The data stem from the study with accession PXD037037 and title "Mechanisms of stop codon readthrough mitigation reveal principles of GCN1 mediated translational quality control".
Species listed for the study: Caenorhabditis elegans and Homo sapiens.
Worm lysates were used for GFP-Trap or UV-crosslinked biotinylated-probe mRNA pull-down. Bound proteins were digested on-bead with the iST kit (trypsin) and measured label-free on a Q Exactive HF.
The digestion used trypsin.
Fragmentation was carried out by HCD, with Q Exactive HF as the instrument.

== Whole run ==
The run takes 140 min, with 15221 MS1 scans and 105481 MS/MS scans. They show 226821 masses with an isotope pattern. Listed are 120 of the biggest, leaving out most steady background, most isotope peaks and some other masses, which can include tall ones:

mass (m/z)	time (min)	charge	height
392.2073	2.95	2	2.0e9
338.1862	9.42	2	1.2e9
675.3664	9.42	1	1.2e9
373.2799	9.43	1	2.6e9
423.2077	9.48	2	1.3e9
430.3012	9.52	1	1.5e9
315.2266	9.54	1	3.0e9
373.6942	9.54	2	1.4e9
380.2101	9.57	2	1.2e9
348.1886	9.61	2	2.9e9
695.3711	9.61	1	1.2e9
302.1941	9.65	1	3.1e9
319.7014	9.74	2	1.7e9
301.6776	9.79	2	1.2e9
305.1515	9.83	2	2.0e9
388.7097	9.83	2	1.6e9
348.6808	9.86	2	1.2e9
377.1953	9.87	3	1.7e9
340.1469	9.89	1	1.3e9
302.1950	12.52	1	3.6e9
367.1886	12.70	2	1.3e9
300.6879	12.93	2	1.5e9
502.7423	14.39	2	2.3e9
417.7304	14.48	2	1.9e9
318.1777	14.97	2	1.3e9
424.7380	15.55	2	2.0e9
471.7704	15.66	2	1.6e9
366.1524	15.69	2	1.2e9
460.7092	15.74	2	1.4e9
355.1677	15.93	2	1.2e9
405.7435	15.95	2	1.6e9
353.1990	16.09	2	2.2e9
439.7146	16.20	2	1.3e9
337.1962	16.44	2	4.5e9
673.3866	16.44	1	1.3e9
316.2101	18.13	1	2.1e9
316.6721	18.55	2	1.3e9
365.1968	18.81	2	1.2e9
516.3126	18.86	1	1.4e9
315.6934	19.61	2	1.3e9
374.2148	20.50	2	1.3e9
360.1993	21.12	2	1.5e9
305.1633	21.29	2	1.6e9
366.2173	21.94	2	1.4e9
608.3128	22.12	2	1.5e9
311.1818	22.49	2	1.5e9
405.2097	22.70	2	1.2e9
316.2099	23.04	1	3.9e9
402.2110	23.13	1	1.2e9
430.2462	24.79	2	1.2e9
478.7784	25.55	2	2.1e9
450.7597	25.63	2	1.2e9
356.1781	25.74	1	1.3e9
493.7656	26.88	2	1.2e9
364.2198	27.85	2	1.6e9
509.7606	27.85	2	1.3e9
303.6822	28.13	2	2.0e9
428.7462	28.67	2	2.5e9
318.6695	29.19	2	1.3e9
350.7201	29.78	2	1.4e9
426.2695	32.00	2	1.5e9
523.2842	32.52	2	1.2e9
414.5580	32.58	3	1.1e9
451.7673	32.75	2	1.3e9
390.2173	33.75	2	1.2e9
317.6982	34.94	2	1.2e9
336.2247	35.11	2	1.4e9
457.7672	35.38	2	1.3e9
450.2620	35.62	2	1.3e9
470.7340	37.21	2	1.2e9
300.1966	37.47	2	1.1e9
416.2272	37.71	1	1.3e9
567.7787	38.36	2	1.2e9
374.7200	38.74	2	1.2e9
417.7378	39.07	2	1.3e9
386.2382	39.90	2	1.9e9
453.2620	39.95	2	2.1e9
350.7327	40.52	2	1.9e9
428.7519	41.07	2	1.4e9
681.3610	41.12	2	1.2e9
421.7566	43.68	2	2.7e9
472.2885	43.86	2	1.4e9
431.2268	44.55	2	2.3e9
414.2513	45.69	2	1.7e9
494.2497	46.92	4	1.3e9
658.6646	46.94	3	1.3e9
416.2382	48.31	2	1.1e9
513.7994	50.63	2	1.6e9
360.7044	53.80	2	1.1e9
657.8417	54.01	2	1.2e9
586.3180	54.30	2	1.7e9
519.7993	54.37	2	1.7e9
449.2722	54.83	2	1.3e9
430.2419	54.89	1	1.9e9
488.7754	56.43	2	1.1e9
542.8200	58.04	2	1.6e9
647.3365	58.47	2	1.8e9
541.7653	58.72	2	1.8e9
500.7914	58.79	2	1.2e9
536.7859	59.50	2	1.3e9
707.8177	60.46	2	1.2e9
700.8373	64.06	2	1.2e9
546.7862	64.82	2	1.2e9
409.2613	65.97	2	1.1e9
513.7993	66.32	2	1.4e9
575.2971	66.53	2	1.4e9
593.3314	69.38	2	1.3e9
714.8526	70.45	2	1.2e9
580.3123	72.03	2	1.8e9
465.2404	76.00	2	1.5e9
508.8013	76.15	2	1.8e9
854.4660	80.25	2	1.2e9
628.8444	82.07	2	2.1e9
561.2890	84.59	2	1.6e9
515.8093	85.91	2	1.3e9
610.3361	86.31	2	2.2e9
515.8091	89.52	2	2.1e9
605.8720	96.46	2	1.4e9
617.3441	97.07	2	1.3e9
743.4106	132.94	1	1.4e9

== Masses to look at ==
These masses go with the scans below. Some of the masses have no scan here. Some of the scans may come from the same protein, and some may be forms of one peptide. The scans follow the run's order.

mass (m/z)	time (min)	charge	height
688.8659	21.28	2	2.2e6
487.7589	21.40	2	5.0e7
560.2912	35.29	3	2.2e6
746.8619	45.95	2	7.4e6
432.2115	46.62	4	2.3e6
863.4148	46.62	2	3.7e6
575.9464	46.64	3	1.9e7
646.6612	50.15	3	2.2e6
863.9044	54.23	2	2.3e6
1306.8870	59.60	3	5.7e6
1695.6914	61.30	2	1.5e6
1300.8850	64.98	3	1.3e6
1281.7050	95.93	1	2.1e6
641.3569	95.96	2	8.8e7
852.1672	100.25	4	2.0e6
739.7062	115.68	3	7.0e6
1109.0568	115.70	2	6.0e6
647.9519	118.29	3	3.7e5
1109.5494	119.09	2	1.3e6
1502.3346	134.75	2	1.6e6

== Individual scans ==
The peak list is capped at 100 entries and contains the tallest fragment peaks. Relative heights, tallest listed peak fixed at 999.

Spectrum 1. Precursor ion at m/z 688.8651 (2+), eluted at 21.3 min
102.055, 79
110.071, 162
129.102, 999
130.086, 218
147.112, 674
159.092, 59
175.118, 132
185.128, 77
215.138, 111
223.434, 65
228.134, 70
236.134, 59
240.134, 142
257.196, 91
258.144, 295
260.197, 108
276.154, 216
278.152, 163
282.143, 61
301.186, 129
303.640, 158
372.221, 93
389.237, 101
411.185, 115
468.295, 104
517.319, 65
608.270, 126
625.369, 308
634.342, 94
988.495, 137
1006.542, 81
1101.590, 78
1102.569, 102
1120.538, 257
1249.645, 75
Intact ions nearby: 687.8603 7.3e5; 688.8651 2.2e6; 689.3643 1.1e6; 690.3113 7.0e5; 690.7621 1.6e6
Peptide matches:
1) KKDEELSSALEK - near certain, 99%
Protein: Tumor susceptibility gene 101 protein (TSG101, Q99816, Homo sapiens)
Assigned peaks:
m/z 102.055: immonium E
m/z 129.102: y(1)-H2O
m/z 130.086: y(1)-NH3
m/z 147.112: y(1)
m/z 257.196: b(2)
m/z 258.144: y(2)-H2O
m/z 276.154: y(2)
m/z 372.221: b(3)
m/z 389.237: y(3)
m/z 634.342: y(6)
m/z 988.495: b(9)
m/z 1101.590: b(10)
m/z 1120.538: y(10)

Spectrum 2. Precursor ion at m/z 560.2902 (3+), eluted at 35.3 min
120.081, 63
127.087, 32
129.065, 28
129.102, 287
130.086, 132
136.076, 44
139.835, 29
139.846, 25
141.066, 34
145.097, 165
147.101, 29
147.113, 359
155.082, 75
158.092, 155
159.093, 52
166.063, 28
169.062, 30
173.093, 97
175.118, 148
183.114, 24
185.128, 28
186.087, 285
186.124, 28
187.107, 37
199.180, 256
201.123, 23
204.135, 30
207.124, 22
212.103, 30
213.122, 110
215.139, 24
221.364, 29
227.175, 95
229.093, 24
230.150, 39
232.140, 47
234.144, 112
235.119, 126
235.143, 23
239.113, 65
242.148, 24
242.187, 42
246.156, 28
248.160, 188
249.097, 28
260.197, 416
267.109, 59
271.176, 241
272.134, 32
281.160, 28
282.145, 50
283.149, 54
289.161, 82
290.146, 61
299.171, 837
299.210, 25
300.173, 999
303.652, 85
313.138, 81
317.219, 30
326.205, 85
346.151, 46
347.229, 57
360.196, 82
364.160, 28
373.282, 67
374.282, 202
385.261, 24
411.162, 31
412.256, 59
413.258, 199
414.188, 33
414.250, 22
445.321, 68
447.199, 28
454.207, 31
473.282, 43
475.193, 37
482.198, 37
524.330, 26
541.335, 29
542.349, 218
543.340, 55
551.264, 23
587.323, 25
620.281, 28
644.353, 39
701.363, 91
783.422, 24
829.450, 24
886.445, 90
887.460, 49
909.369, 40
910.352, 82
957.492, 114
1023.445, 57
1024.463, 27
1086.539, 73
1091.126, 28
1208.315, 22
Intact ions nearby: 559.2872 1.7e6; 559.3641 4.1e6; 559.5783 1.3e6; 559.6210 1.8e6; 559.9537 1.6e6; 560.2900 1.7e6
Peptide matches:
1) LLEPHEAGGAGGNINAR selected as M+3 - very likely, 90%
Protein: G patch domain and ankyrin repeat-containing protein 1 (GPANK1, O95872, Homo sapiens)
Assigned peaks:
m/z 158.092: y(1)-NH3
m/z 175.118: y(1)
m/z 199.180: a(2)
m/z 227.175: b(2)
m/z 246.156: y(2)
m/z 360.196: y(3)
m/z 473.282: y(4)
m/z 587.323: y(5)
m/z 644.353: y(6)
m/z 701.363: y(7)
m/z 886.445: y(10)
m/z 957.492: y(11)
m/z 1086.539: y(12)

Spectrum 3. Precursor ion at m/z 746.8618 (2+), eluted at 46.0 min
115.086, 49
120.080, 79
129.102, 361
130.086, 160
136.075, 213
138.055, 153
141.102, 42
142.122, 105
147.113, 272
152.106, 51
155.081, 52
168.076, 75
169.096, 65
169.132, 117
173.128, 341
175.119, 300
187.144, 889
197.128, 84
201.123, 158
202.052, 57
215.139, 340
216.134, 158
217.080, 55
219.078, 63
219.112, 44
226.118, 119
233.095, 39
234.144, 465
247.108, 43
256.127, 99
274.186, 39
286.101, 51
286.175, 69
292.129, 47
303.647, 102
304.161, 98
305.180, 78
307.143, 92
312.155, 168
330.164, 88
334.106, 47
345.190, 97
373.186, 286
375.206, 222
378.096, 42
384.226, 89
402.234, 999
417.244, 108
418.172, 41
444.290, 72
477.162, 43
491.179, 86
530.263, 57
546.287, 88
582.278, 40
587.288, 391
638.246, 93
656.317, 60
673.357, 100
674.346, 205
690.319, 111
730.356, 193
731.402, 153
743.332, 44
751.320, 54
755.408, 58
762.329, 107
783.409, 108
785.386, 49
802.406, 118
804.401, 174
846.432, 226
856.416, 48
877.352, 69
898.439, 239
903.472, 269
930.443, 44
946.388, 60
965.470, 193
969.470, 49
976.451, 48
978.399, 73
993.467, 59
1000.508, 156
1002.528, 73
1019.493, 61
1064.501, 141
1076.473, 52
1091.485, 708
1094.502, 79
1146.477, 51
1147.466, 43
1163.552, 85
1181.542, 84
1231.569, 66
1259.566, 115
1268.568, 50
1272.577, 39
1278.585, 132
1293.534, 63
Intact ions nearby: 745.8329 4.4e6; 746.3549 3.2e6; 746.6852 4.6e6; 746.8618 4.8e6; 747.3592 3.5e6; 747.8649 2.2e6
Peptide matches: no peptide assigned

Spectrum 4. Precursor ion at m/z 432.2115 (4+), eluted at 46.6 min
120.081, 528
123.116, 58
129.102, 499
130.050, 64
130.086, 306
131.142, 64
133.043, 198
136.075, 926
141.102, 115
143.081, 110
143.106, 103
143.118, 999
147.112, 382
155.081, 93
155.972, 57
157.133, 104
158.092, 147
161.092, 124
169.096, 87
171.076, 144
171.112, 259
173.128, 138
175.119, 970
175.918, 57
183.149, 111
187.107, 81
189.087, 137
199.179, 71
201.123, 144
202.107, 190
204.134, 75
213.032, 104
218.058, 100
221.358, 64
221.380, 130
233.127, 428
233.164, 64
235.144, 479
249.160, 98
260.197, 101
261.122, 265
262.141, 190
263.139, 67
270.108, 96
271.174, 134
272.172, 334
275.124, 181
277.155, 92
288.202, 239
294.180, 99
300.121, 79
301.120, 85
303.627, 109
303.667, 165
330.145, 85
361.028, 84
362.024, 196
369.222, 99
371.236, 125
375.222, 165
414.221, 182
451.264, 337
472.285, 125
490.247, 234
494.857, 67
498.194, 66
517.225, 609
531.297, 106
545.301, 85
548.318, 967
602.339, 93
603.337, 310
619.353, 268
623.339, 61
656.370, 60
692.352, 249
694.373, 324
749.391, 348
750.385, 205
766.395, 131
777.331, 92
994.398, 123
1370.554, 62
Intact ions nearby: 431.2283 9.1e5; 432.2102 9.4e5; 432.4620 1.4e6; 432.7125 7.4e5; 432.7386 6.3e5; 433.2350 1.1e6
Peptide matches:
1) HHNQPYC[Carbamidomethyl]GIAPYIR - near certain, 99%
Protein: U1 small nuclear ribonucleoprotein 70 kDa (SNRNP70, P08621, Homo sapiens)
Assigned peaks:
m/z 133.043: immonium C(cam)
m/z 136.075: immonium Y
m/z 158.092: y(1)-NH3
m/z 175.119: y(1)
m/z 271.174: y(2)-NH3
m/z 275.124: b(2)
m/z 288.202: y(2)
m/z 451.264: y(3)
m/z 517.225: b(4)
m/z 548.318: y(4)
m/z 619.353: y(5)
m/z 994.398: b(8)

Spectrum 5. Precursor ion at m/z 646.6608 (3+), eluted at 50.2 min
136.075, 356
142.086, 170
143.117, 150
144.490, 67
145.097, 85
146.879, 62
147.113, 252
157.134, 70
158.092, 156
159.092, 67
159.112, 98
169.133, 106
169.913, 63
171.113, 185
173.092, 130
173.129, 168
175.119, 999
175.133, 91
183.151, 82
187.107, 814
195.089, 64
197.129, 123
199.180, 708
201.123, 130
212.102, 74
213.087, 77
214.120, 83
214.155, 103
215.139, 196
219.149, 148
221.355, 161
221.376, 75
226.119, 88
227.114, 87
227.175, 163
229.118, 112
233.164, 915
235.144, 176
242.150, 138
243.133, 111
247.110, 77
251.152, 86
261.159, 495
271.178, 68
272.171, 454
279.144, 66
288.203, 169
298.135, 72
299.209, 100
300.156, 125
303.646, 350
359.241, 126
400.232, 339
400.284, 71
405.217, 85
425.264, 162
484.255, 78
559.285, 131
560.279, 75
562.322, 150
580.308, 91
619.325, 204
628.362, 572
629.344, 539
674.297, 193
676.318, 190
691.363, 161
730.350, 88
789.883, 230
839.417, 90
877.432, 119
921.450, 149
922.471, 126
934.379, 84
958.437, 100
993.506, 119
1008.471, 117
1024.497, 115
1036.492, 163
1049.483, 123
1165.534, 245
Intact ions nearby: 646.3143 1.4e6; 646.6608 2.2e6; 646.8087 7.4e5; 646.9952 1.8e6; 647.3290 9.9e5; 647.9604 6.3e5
Peptide matches:
1) IFVGGIK[Carboxymethyl]EDTEEHHLR - long shot, 35%
2) LFVGGIK[Carboxymethyl]EDTEEHHLR - long shot, 35%
Protein: Heterogeneous nuclear ribonucleoproteins A2/B1 (HNRNPA2B1, P22626, Homo sapiens) (or a close relative), if the peptide is right
Assigned peaks for the first candidate:
m/z 158.092: y(1)-NH3
m/z 175.119: y(1)
m/z 214.120: internal VGG
m/z 233.164: a(2)
m/z 261.159: b(2)
m/z 271.178: y(2)-NH3
m/z 288.203: y(2)
m/z 425.264: y(3)
m/z 562.322: y(4)
m/z 676.318: y(10)^2
m/z 691.363: y(5)
m/z 789.883: y(13)^2
m/z 839.417: y(14)^2
m/z 921.450: y(7)
m/z 1036.492: y(8)
m/z 1165.534: y(9)

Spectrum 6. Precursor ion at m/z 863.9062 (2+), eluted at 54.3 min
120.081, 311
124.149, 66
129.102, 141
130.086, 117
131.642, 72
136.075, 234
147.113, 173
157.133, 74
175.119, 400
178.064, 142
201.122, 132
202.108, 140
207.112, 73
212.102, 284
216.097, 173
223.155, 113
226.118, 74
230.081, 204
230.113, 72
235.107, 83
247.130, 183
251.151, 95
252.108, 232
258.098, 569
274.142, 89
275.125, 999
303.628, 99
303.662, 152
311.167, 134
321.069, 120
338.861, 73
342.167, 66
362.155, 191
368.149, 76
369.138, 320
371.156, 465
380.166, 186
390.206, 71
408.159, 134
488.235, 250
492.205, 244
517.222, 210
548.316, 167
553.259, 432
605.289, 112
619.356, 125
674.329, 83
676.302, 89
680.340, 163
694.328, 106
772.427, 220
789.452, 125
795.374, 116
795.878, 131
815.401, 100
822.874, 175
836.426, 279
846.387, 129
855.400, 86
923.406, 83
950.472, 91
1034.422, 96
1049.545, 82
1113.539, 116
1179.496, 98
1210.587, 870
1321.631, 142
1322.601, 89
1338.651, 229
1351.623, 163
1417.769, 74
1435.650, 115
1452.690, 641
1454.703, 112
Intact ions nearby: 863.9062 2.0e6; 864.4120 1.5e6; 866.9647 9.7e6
Peptide matches: no reliable match

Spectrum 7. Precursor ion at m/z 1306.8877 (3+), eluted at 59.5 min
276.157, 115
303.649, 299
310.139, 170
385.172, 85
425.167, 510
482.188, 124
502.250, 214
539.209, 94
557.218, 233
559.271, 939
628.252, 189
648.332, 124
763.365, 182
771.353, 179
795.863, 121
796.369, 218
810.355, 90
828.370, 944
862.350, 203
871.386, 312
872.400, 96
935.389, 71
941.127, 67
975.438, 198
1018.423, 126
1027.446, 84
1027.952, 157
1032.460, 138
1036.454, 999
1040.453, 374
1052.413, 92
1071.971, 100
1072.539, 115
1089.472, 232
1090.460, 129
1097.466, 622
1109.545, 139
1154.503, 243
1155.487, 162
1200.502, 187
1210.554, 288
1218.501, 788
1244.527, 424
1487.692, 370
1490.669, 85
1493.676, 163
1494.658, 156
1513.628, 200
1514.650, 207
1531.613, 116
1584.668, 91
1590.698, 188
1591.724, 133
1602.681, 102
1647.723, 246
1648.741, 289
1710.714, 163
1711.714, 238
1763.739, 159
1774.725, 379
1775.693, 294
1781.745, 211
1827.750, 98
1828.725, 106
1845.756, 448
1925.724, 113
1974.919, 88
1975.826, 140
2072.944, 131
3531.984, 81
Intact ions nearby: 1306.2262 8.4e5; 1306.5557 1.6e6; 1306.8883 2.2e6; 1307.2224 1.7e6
Peptide matches:
1) EELRGGGGDM[Oxidation]AEPSEAGDAPPDDGPPGELGPDGPDGPEEK selected as M+2 - very likely, 90%
Protein: U1 small nuclear ribonucleoprotein 70 kDa (SNRNP70, P08621, Homo sapiens)
Assigned peaks:
m/z 276.157: y(2)
m/z 310.139: internal PPD
m/z 385.172: internal AEPS
m/z 425.167: internal PPDD
m/z 482.188: internal PPDDG
m/z 502.250: y(4)
m/z 539.209: internal PDGPDG
m/z 557.218: internal PSEAGD
m/z 559.271: y(5)
m/z 771.353: y(7)
m/z 795.863: y(16)^2
m/z 796.369: y(16)^2 iso1
m/z 810.355: y(8)-H2O
m/z 828.370: y(8)
m/z 871.386: b(9)
m/z 1018.423: b(10)
m/z 1027.446: y(21)-H2O^2
m/z 1027.952: y(21)-NH3^2
m/z 1036.454: y(21)^2
m/z 1040.453: y(10)
m/z 1071.971: y(22)^2
m/z 1089.472: b(11)
m/z 1097.466: y(11)
m/z 1154.503: b(12)-CH4SO
m/z 1200.502: b(12)-H2O
m/z 1210.554: y(12)
m/z 1218.501: b(12)
m/z 1493.676: y(15)
m/z 1513.628: b(15)-H2O
m/z 1514.650: y(31)-H2O^2
m/z 1531.613: b(15)
m/z 1584.668: b(16)-H2O
m/z 1590.698: y(16)
m/z 1602.681: b(16)
m/z 1647.723: y(17)
m/z 1710.714: b(18)-CH4SO
m/z 1711.714: b(18)-CH4SO iso1
m/z 1774.725: b(18)
m/z 1781.745: b(19)-CH4SO
m/z 1827.750: b(19)-H2O
m/z 1828.725: b(19)-NH3
m/z 1845.756: b(19)

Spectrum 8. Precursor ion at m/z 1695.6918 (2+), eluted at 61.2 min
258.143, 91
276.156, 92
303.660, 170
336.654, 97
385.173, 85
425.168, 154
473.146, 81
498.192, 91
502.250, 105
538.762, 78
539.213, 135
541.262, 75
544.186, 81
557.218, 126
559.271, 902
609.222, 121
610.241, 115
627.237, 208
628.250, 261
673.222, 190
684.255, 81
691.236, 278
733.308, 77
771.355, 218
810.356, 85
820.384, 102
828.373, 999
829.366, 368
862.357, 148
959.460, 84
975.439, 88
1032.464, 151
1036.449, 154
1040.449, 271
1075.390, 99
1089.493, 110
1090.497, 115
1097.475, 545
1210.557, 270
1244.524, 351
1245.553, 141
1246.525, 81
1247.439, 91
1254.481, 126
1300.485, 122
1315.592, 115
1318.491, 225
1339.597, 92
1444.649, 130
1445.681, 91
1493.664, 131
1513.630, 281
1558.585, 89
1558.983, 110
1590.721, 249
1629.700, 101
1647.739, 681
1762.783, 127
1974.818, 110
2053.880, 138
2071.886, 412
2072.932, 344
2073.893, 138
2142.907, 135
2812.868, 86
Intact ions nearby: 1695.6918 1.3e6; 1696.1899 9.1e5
Peptide matches:
1) GGGGDM[Oxidation]AEPSEAGDAPPDDGPPGELGPDGPDGPEEK selected as M+1 - near certain, 99%
Protein: U1 small nuclear ribonucleoprotein 70 kDa (SNRNP70, P08621, Homo sapiens)
Assigned peaks:
m/z 258.143: y(2)-H2O
m/z 276.156: y(2)
m/z 385.173: internal AEPS
m/z 425.168: internal PPDD
m/z 473.146: b(6)-H2O
m/z 498.192: b(7)-CH4SO
m/z 502.250: y(4)
m/z 541.262: y(5)-H2O
m/z 544.186: b(7)-H2O
m/z 557.218: internal PSEAGD
m/z 559.271: y(5)
m/z 627.237: b(8)-CH4SO
m/z 673.222: b(8)-H2O
m/z 691.236: b(8)
m/z 771.355: y(7)
m/z 810.356: y(8)-H2O
m/z 828.373: y(8)
m/z 1036.449: y(21)^2
m/z 1040.449: y(10)
m/z 1075.390: b(12)
m/z 1097.475: y(11)
m/z 1210.557: y(12)
m/z 1247.439: b(14)
m/z 1254.481: b(15)-CH4SO
m/z 1300.485: b(15)-H2O
m/z 1318.491: b(15)
m/z 1339.597: y(13)
m/z 1493.664: y(15)
m/z 1590.721: y(16)
m/z 1647.739: y(17)
m/z 1762.783: y(18)
m/z 1974.818: y(20)
m/z 2053.880: y(21)-H2O
m/z 2071.886: y(21)
m/z 2142.907: y(22)

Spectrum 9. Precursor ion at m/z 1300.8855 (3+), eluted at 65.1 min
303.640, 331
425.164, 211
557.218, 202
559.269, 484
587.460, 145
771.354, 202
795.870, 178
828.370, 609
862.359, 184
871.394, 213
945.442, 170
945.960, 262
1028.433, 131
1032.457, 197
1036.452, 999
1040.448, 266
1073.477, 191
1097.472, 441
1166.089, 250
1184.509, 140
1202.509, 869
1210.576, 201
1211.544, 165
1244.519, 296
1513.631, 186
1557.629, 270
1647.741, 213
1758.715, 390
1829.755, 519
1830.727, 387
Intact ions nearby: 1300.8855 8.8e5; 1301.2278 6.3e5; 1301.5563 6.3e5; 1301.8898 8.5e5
Peptide matches:
1) EELRGGGGDMAEPSEAGDAPPDDGPPGELGPDGPDGPEEK - very likely, 90%
Protein: U1 small nuclear ribonucleoprotein 70 kDa (SNRNP70, P08621, Homo sapiens)
Assigned peaks:
m/z 425.164: internal PPDD
m/z 557.218: internal PSEAGD
m/z 559.269: y(5)
m/z 771.354: y(7)
m/z 795.870: y(16)^2
m/z 828.370: y(8)
m/z 871.394: b(9)
m/z 1036.452: y(21)^2
m/z 1040.448: y(10)
m/z 1073.477: b(11)
m/z 1097.472: y(11)
m/z 1184.509: b(12)-H2O
m/z 1202.509: b(12)
m/z 1210.576: y(12)
m/z 1244.519: b(26)-NH3^2
m/z 1647.741: y(17)
m/z 1758.715: b(18)
m/z 1829.755: b(19)

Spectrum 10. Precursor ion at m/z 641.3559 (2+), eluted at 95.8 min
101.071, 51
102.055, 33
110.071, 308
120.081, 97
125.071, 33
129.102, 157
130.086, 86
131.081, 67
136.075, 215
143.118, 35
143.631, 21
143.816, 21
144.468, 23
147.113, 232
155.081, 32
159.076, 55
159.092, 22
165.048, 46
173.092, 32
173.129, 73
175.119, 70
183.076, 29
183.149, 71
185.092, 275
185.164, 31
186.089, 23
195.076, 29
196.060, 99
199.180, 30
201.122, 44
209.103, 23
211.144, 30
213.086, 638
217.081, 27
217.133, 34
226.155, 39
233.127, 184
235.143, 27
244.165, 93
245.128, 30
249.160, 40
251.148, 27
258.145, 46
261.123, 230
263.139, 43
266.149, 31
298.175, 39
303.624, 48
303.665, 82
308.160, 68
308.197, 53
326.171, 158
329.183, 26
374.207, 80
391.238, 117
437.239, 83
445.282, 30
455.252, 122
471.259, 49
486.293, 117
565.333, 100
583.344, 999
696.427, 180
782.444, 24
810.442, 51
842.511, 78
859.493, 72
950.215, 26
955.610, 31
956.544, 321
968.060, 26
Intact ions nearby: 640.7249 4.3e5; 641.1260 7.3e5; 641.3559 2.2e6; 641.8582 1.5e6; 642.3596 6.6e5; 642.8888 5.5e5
Peptide matches:
1) DPIPYLPPLEK - near certain, 99%
Protein: U1 small nuclear ribonucleoprotein 70 kDa (SNRNP70, P08621, Homo sapiens)
Assigned peaks:
m/z 102.055: immonium E
m/z 129.102: y(1)-H2O
m/z 130.086: y(1)-NH3
m/z 136.075: immonium Y
m/z 147.113: y(1)
m/z 183.149: internal PI-CO
m/z 185.092: a(2)
m/z 195.076: b(2)-H2O
m/z 211.144: internal PI
m/z 213.086: b(2)
m/z 233.127: internal PY-CO
m/z 258.145: y(2)-H2O
m/z 261.123: internal PY
m/z 298.175: a(3)
m/z 308.160: b(3)-H2O
m/z 308.197: internal PIP
m/z 326.171: b(3)
m/z 374.207: internal IPY
m/z 437.239: internal PPLE
m/z 471.259: internal PIPY
m/z 486.293: y(4)
m/z 565.333: y(5)-H2O
m/z 583.344: y(5)
m/z 696.427: y(6)
m/z 859.493: y(7)
m/z 956.544: y(8)

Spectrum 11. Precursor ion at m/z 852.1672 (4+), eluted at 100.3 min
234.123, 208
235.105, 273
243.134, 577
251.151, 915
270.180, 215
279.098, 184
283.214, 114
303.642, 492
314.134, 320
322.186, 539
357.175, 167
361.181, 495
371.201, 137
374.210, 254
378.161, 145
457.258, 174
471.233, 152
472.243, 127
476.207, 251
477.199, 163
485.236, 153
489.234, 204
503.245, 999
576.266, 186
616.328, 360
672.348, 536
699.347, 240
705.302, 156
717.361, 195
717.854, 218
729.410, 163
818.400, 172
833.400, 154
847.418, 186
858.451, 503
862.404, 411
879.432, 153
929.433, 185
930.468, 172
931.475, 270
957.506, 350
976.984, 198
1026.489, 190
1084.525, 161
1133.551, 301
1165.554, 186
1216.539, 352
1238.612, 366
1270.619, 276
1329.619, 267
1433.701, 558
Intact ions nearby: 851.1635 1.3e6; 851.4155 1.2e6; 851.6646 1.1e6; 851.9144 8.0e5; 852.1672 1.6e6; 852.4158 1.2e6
Peptide matches:
1) IELTLTELHDGLPDETANLLNEQNC[Carbamidomethyl]VTHSK selected as M+1 - toss-up, 55%
2) IELTLTELHDGLPDETAN[Deamidated]LLNEQNC[Carbamidomethyl]VTHSK - long shot, 5%
Protein: Metal transporter CNNM2 (CNNM2, Q9H8M5, Homo sapiens), if the peptide is right
Assigned peaks for the first candidate:
m/z 243.134: b(2)
m/z 357.175: y(6)-H2O^2
m/z 371.201: y(3)
m/z 457.258: b(4)
m/z 472.243: y(4)
m/z 847.418: precursor-H2O^4
m/z 929.433: y(16)^2
m/z 1026.489: y(18)-H2O^2
m/z 1216.539: y(10)
m/z 1329.619: y(11)

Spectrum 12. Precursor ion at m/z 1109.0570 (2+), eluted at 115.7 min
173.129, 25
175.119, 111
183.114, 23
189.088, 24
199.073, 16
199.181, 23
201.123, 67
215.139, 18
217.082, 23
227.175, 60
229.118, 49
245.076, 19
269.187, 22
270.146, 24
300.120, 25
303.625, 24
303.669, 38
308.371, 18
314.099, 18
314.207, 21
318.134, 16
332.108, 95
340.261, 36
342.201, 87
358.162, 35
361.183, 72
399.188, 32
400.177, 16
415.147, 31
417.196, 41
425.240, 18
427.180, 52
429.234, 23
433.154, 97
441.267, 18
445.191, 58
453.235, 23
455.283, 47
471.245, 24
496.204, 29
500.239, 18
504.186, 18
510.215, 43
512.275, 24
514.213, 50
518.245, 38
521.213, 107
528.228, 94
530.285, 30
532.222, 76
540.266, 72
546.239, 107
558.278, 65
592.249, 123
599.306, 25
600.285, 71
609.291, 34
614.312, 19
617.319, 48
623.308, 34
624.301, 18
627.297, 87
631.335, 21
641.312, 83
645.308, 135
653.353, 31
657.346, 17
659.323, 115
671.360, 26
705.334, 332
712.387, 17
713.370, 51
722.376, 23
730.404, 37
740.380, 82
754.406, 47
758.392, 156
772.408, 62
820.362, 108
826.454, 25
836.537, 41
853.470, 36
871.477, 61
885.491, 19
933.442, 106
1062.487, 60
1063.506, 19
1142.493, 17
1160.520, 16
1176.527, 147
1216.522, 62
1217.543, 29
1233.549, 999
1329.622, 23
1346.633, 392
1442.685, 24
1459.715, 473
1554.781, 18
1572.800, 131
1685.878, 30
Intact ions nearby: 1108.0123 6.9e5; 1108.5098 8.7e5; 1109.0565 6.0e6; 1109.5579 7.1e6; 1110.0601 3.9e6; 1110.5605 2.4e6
Peptide matches:
1) VTSEDLILIGNELDLAC[Carbamidomethyl]GER - near certain, 99%
Protein: Large ribosomal subunit protein bL21m (MRPL21, Q7Z2W9, Homo sapiens)
Assigned peaks:
m/z 173.129: a(2)
m/z 175.119: y(1)
m/z 183.114: b(2)-H2O
m/z 189.088: internal TS
m/z 199.073: internal SE-H2O
m/z 199.181: internal LI-CO
m/z 201.123: b(2)
m/z 217.082: internal SE
m/z 227.175: internal LI
m/z 229.118: internal DL
m/z 245.076: internal ED
m/z 270.146: b(3)-H2O
m/z 314.099: internal SED-H2O
m/z 332.108: internal SED
m/z 340.261: internal LIL
m/z 342.201: internal DLI
m/z 358.162: internal EDL
m/z 361.183: y(3)
m/z 399.188: b(4)-H2O
m/z 417.196: b(4)
m/z 433.154: internal TSED
m/z 445.191: internal SEDL
m/z 455.283: internal DLIL
m/z 471.245: internal EDLI
m/z 504.186: y(4)-NH3
m/z 514.213: b(5)-H2O
m/z 521.213: y(4)
m/z 532.222: b(5)
m/z 592.249: y(5)
m/z 627.297: b(6)-H2O
m/z 645.308: b(6)
m/z 705.334: y(6)
m/z 740.380: b(7)-H2O
m/z 758.392: b(7)
m/z 820.362: y(7)
m/z 853.470: b(8)-H2O
m/z 871.477: b(8)
m/z 933.442: y(8)
m/z 1062.487: y(9)
m/z 1176.527: y(10)
m/z 1216.522: y(11)-NH3
m/z 1233.549: y(11)
m/z 1346.633: y(12)
m/z 1442.685: y(13)-NH3
m/z 1459.715: y(13)
m/z 1554.781: y(14)-H2O
m/z 1572.800: y(14)
m/z 1685.878: y(15)

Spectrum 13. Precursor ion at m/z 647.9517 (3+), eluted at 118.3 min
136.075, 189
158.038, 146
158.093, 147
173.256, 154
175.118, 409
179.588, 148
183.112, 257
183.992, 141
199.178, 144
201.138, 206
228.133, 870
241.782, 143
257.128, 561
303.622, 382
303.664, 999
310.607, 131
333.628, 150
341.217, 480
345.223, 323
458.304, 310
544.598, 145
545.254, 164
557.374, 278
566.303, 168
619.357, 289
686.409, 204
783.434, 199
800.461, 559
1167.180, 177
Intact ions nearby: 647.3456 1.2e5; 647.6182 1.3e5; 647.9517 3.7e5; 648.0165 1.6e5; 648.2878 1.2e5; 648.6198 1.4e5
Peptide matches: unidentified

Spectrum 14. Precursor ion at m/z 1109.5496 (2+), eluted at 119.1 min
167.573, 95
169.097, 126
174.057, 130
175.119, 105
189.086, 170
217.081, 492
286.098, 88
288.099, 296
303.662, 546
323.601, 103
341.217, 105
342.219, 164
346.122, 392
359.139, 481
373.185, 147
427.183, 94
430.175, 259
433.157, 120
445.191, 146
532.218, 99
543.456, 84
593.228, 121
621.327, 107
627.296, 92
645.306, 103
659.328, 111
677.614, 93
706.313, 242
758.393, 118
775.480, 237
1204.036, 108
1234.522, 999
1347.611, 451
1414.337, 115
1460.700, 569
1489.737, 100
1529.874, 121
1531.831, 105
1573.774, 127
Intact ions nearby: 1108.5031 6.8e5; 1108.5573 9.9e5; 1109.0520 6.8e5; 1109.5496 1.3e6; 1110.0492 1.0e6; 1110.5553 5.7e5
Peptide matches: unassigned

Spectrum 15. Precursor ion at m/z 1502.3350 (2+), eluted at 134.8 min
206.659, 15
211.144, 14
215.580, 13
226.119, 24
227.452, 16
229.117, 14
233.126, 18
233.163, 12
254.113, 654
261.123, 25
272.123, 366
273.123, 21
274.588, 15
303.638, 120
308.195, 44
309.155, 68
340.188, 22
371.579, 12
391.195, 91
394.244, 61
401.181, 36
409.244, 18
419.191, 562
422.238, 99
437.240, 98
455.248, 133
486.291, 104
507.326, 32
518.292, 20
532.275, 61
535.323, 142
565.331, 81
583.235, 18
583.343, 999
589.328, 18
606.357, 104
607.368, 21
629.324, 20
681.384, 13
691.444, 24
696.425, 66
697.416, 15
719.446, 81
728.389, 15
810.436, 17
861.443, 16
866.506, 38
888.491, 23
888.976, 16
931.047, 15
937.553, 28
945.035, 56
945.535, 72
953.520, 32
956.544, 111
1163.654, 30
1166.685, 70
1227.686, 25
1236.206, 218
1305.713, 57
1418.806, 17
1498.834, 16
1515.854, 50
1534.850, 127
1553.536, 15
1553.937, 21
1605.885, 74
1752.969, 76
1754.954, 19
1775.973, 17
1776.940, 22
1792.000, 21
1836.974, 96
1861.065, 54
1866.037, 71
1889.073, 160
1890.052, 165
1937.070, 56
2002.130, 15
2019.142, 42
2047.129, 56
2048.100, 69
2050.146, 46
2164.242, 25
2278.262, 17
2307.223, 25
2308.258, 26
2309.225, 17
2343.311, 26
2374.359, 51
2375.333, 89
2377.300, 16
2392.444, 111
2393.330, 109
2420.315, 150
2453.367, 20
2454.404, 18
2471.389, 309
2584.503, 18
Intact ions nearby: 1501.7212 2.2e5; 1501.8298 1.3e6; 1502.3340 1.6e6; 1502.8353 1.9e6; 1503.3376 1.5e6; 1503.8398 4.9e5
Against scan 10, the neutral mass is about 1721.96 Da heavier. Shared peaks include that scan's y(4), y(5), y(6) and y(8). Shifted by that mass: that scan's b(3) to 2048.100 (b(18) here).
Peptide matches:
1) [Carbamyl]-TQFLPPNLLALFAPRDPIPYLPPLEK - very likely, 85%
Protein: U1 small nuclear ribonucleoprotein 70 kDa (SNRNP70, P08621, Homo sapiens)
Assigned peaks:
m/z 273.123: b(2)
m/z 308.195: internal LPP
m/z 309.155: internal PPN
m/z 340.188: internal PLE
m/z 422.238: internal LPPN
m/z 437.240: internal PPLE
m/z 486.291: y(4)
m/z 535.323: internal PPNLL
m/z 565.331: y(5)-H2O
m/z 583.343: y(5)
m/z 606.357: internal PPNLLA
m/z 696.425: y(6)
m/z 956.544: y(8)
m/z 1166.685: y(10)
m/z 1227.686: y(22)-NH3^2
m/z 1236.206: y(22)^2
m/z 1534.850: y(13)
m/z 1605.885: y(14)
m/z 1752.969: y(15)
m/z 1866.037: y(16)
m/z 1937.070: y(17)
m/z 2048.100: b(18)
m/z 2050.146: y(18)
m/z 2308.258: b(20)
m/z 2374.359: y(21)
m/z 2453.367: y(22)-H2O
m/z 2454.404: y(22)-NH3
m/z 2471.389: y(22)
m/z 2584.503: y(23)

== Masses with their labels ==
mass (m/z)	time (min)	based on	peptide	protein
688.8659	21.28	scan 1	KKDEELSSALEK	TSG101
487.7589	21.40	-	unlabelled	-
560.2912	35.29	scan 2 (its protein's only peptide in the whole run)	LLEPHEAGGAGGNINAR selected as M+3	GPANK1 (rests on one peptide)
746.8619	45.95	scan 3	unlabelled	-
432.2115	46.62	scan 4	HHNQPYC[Carbamidomethyl]GIAPYIR	SNRNP70
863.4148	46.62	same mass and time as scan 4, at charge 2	HHNQPYC[Carbamidomethyl]GIAPYIR	SNRNP70
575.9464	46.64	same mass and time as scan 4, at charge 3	HHNQPYC[Carbamidomethyl]GIAPYIR	SNRNP70
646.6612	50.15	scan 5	IFVGGIK[Carboxymethyl]EDTEEHHLR (only a guess)	HNRNPA2B1 (or a close relative), if the peptide is right
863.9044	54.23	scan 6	unlabelled	-
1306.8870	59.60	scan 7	EELRGGGGDM[Oxidation]AEPSEAGDAPPDDGPPGELGPDGPDGPEEK selected as M+2	SNRNP70
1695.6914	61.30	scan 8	GGGGDM[Oxidation]AEPSEAGDAPPDDGPPGELGPDGPDGPEEK selected as M+1	SNRNP70
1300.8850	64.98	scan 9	EELRGGGGDMAEPSEAGDAPPDDGPPGELGPDGPDGPEEK	SNRNP70
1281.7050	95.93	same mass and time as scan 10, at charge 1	DPIPYLPPLEK	SNRNP70
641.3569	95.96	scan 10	DPIPYLPPLEK	SNRNP70
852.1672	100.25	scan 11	IELTLTELHDGLPDETANLLNEQNC[Carbamidomethyl]VTHSK selected as M+1 (uncertain)	CNNM2, if the peptide is right
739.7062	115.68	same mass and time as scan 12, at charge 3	VTSEDLILIGNELDLAC[Carbamidomethyl]GER	MRPL21
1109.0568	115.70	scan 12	VTSEDLILIGNELDLAC[Carbamidomethyl]GER	MRPL21
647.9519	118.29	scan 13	unlabelled	-
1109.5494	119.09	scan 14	unlabelled	-
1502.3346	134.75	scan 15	[Carbamyl]-TQFLPPNLLALFAPRDPIPYLPPLEK	SNRNP70

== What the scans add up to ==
- Scans 4, 7, 8, 9, 10 and 15: 5 peptides of U1 small nuclear ribonucleoprotein 70 kDa (SNRNP70, P08621, Homo sapiens). These scans cover residues 2-27, 33-46 and 307-346 of its 437 residues.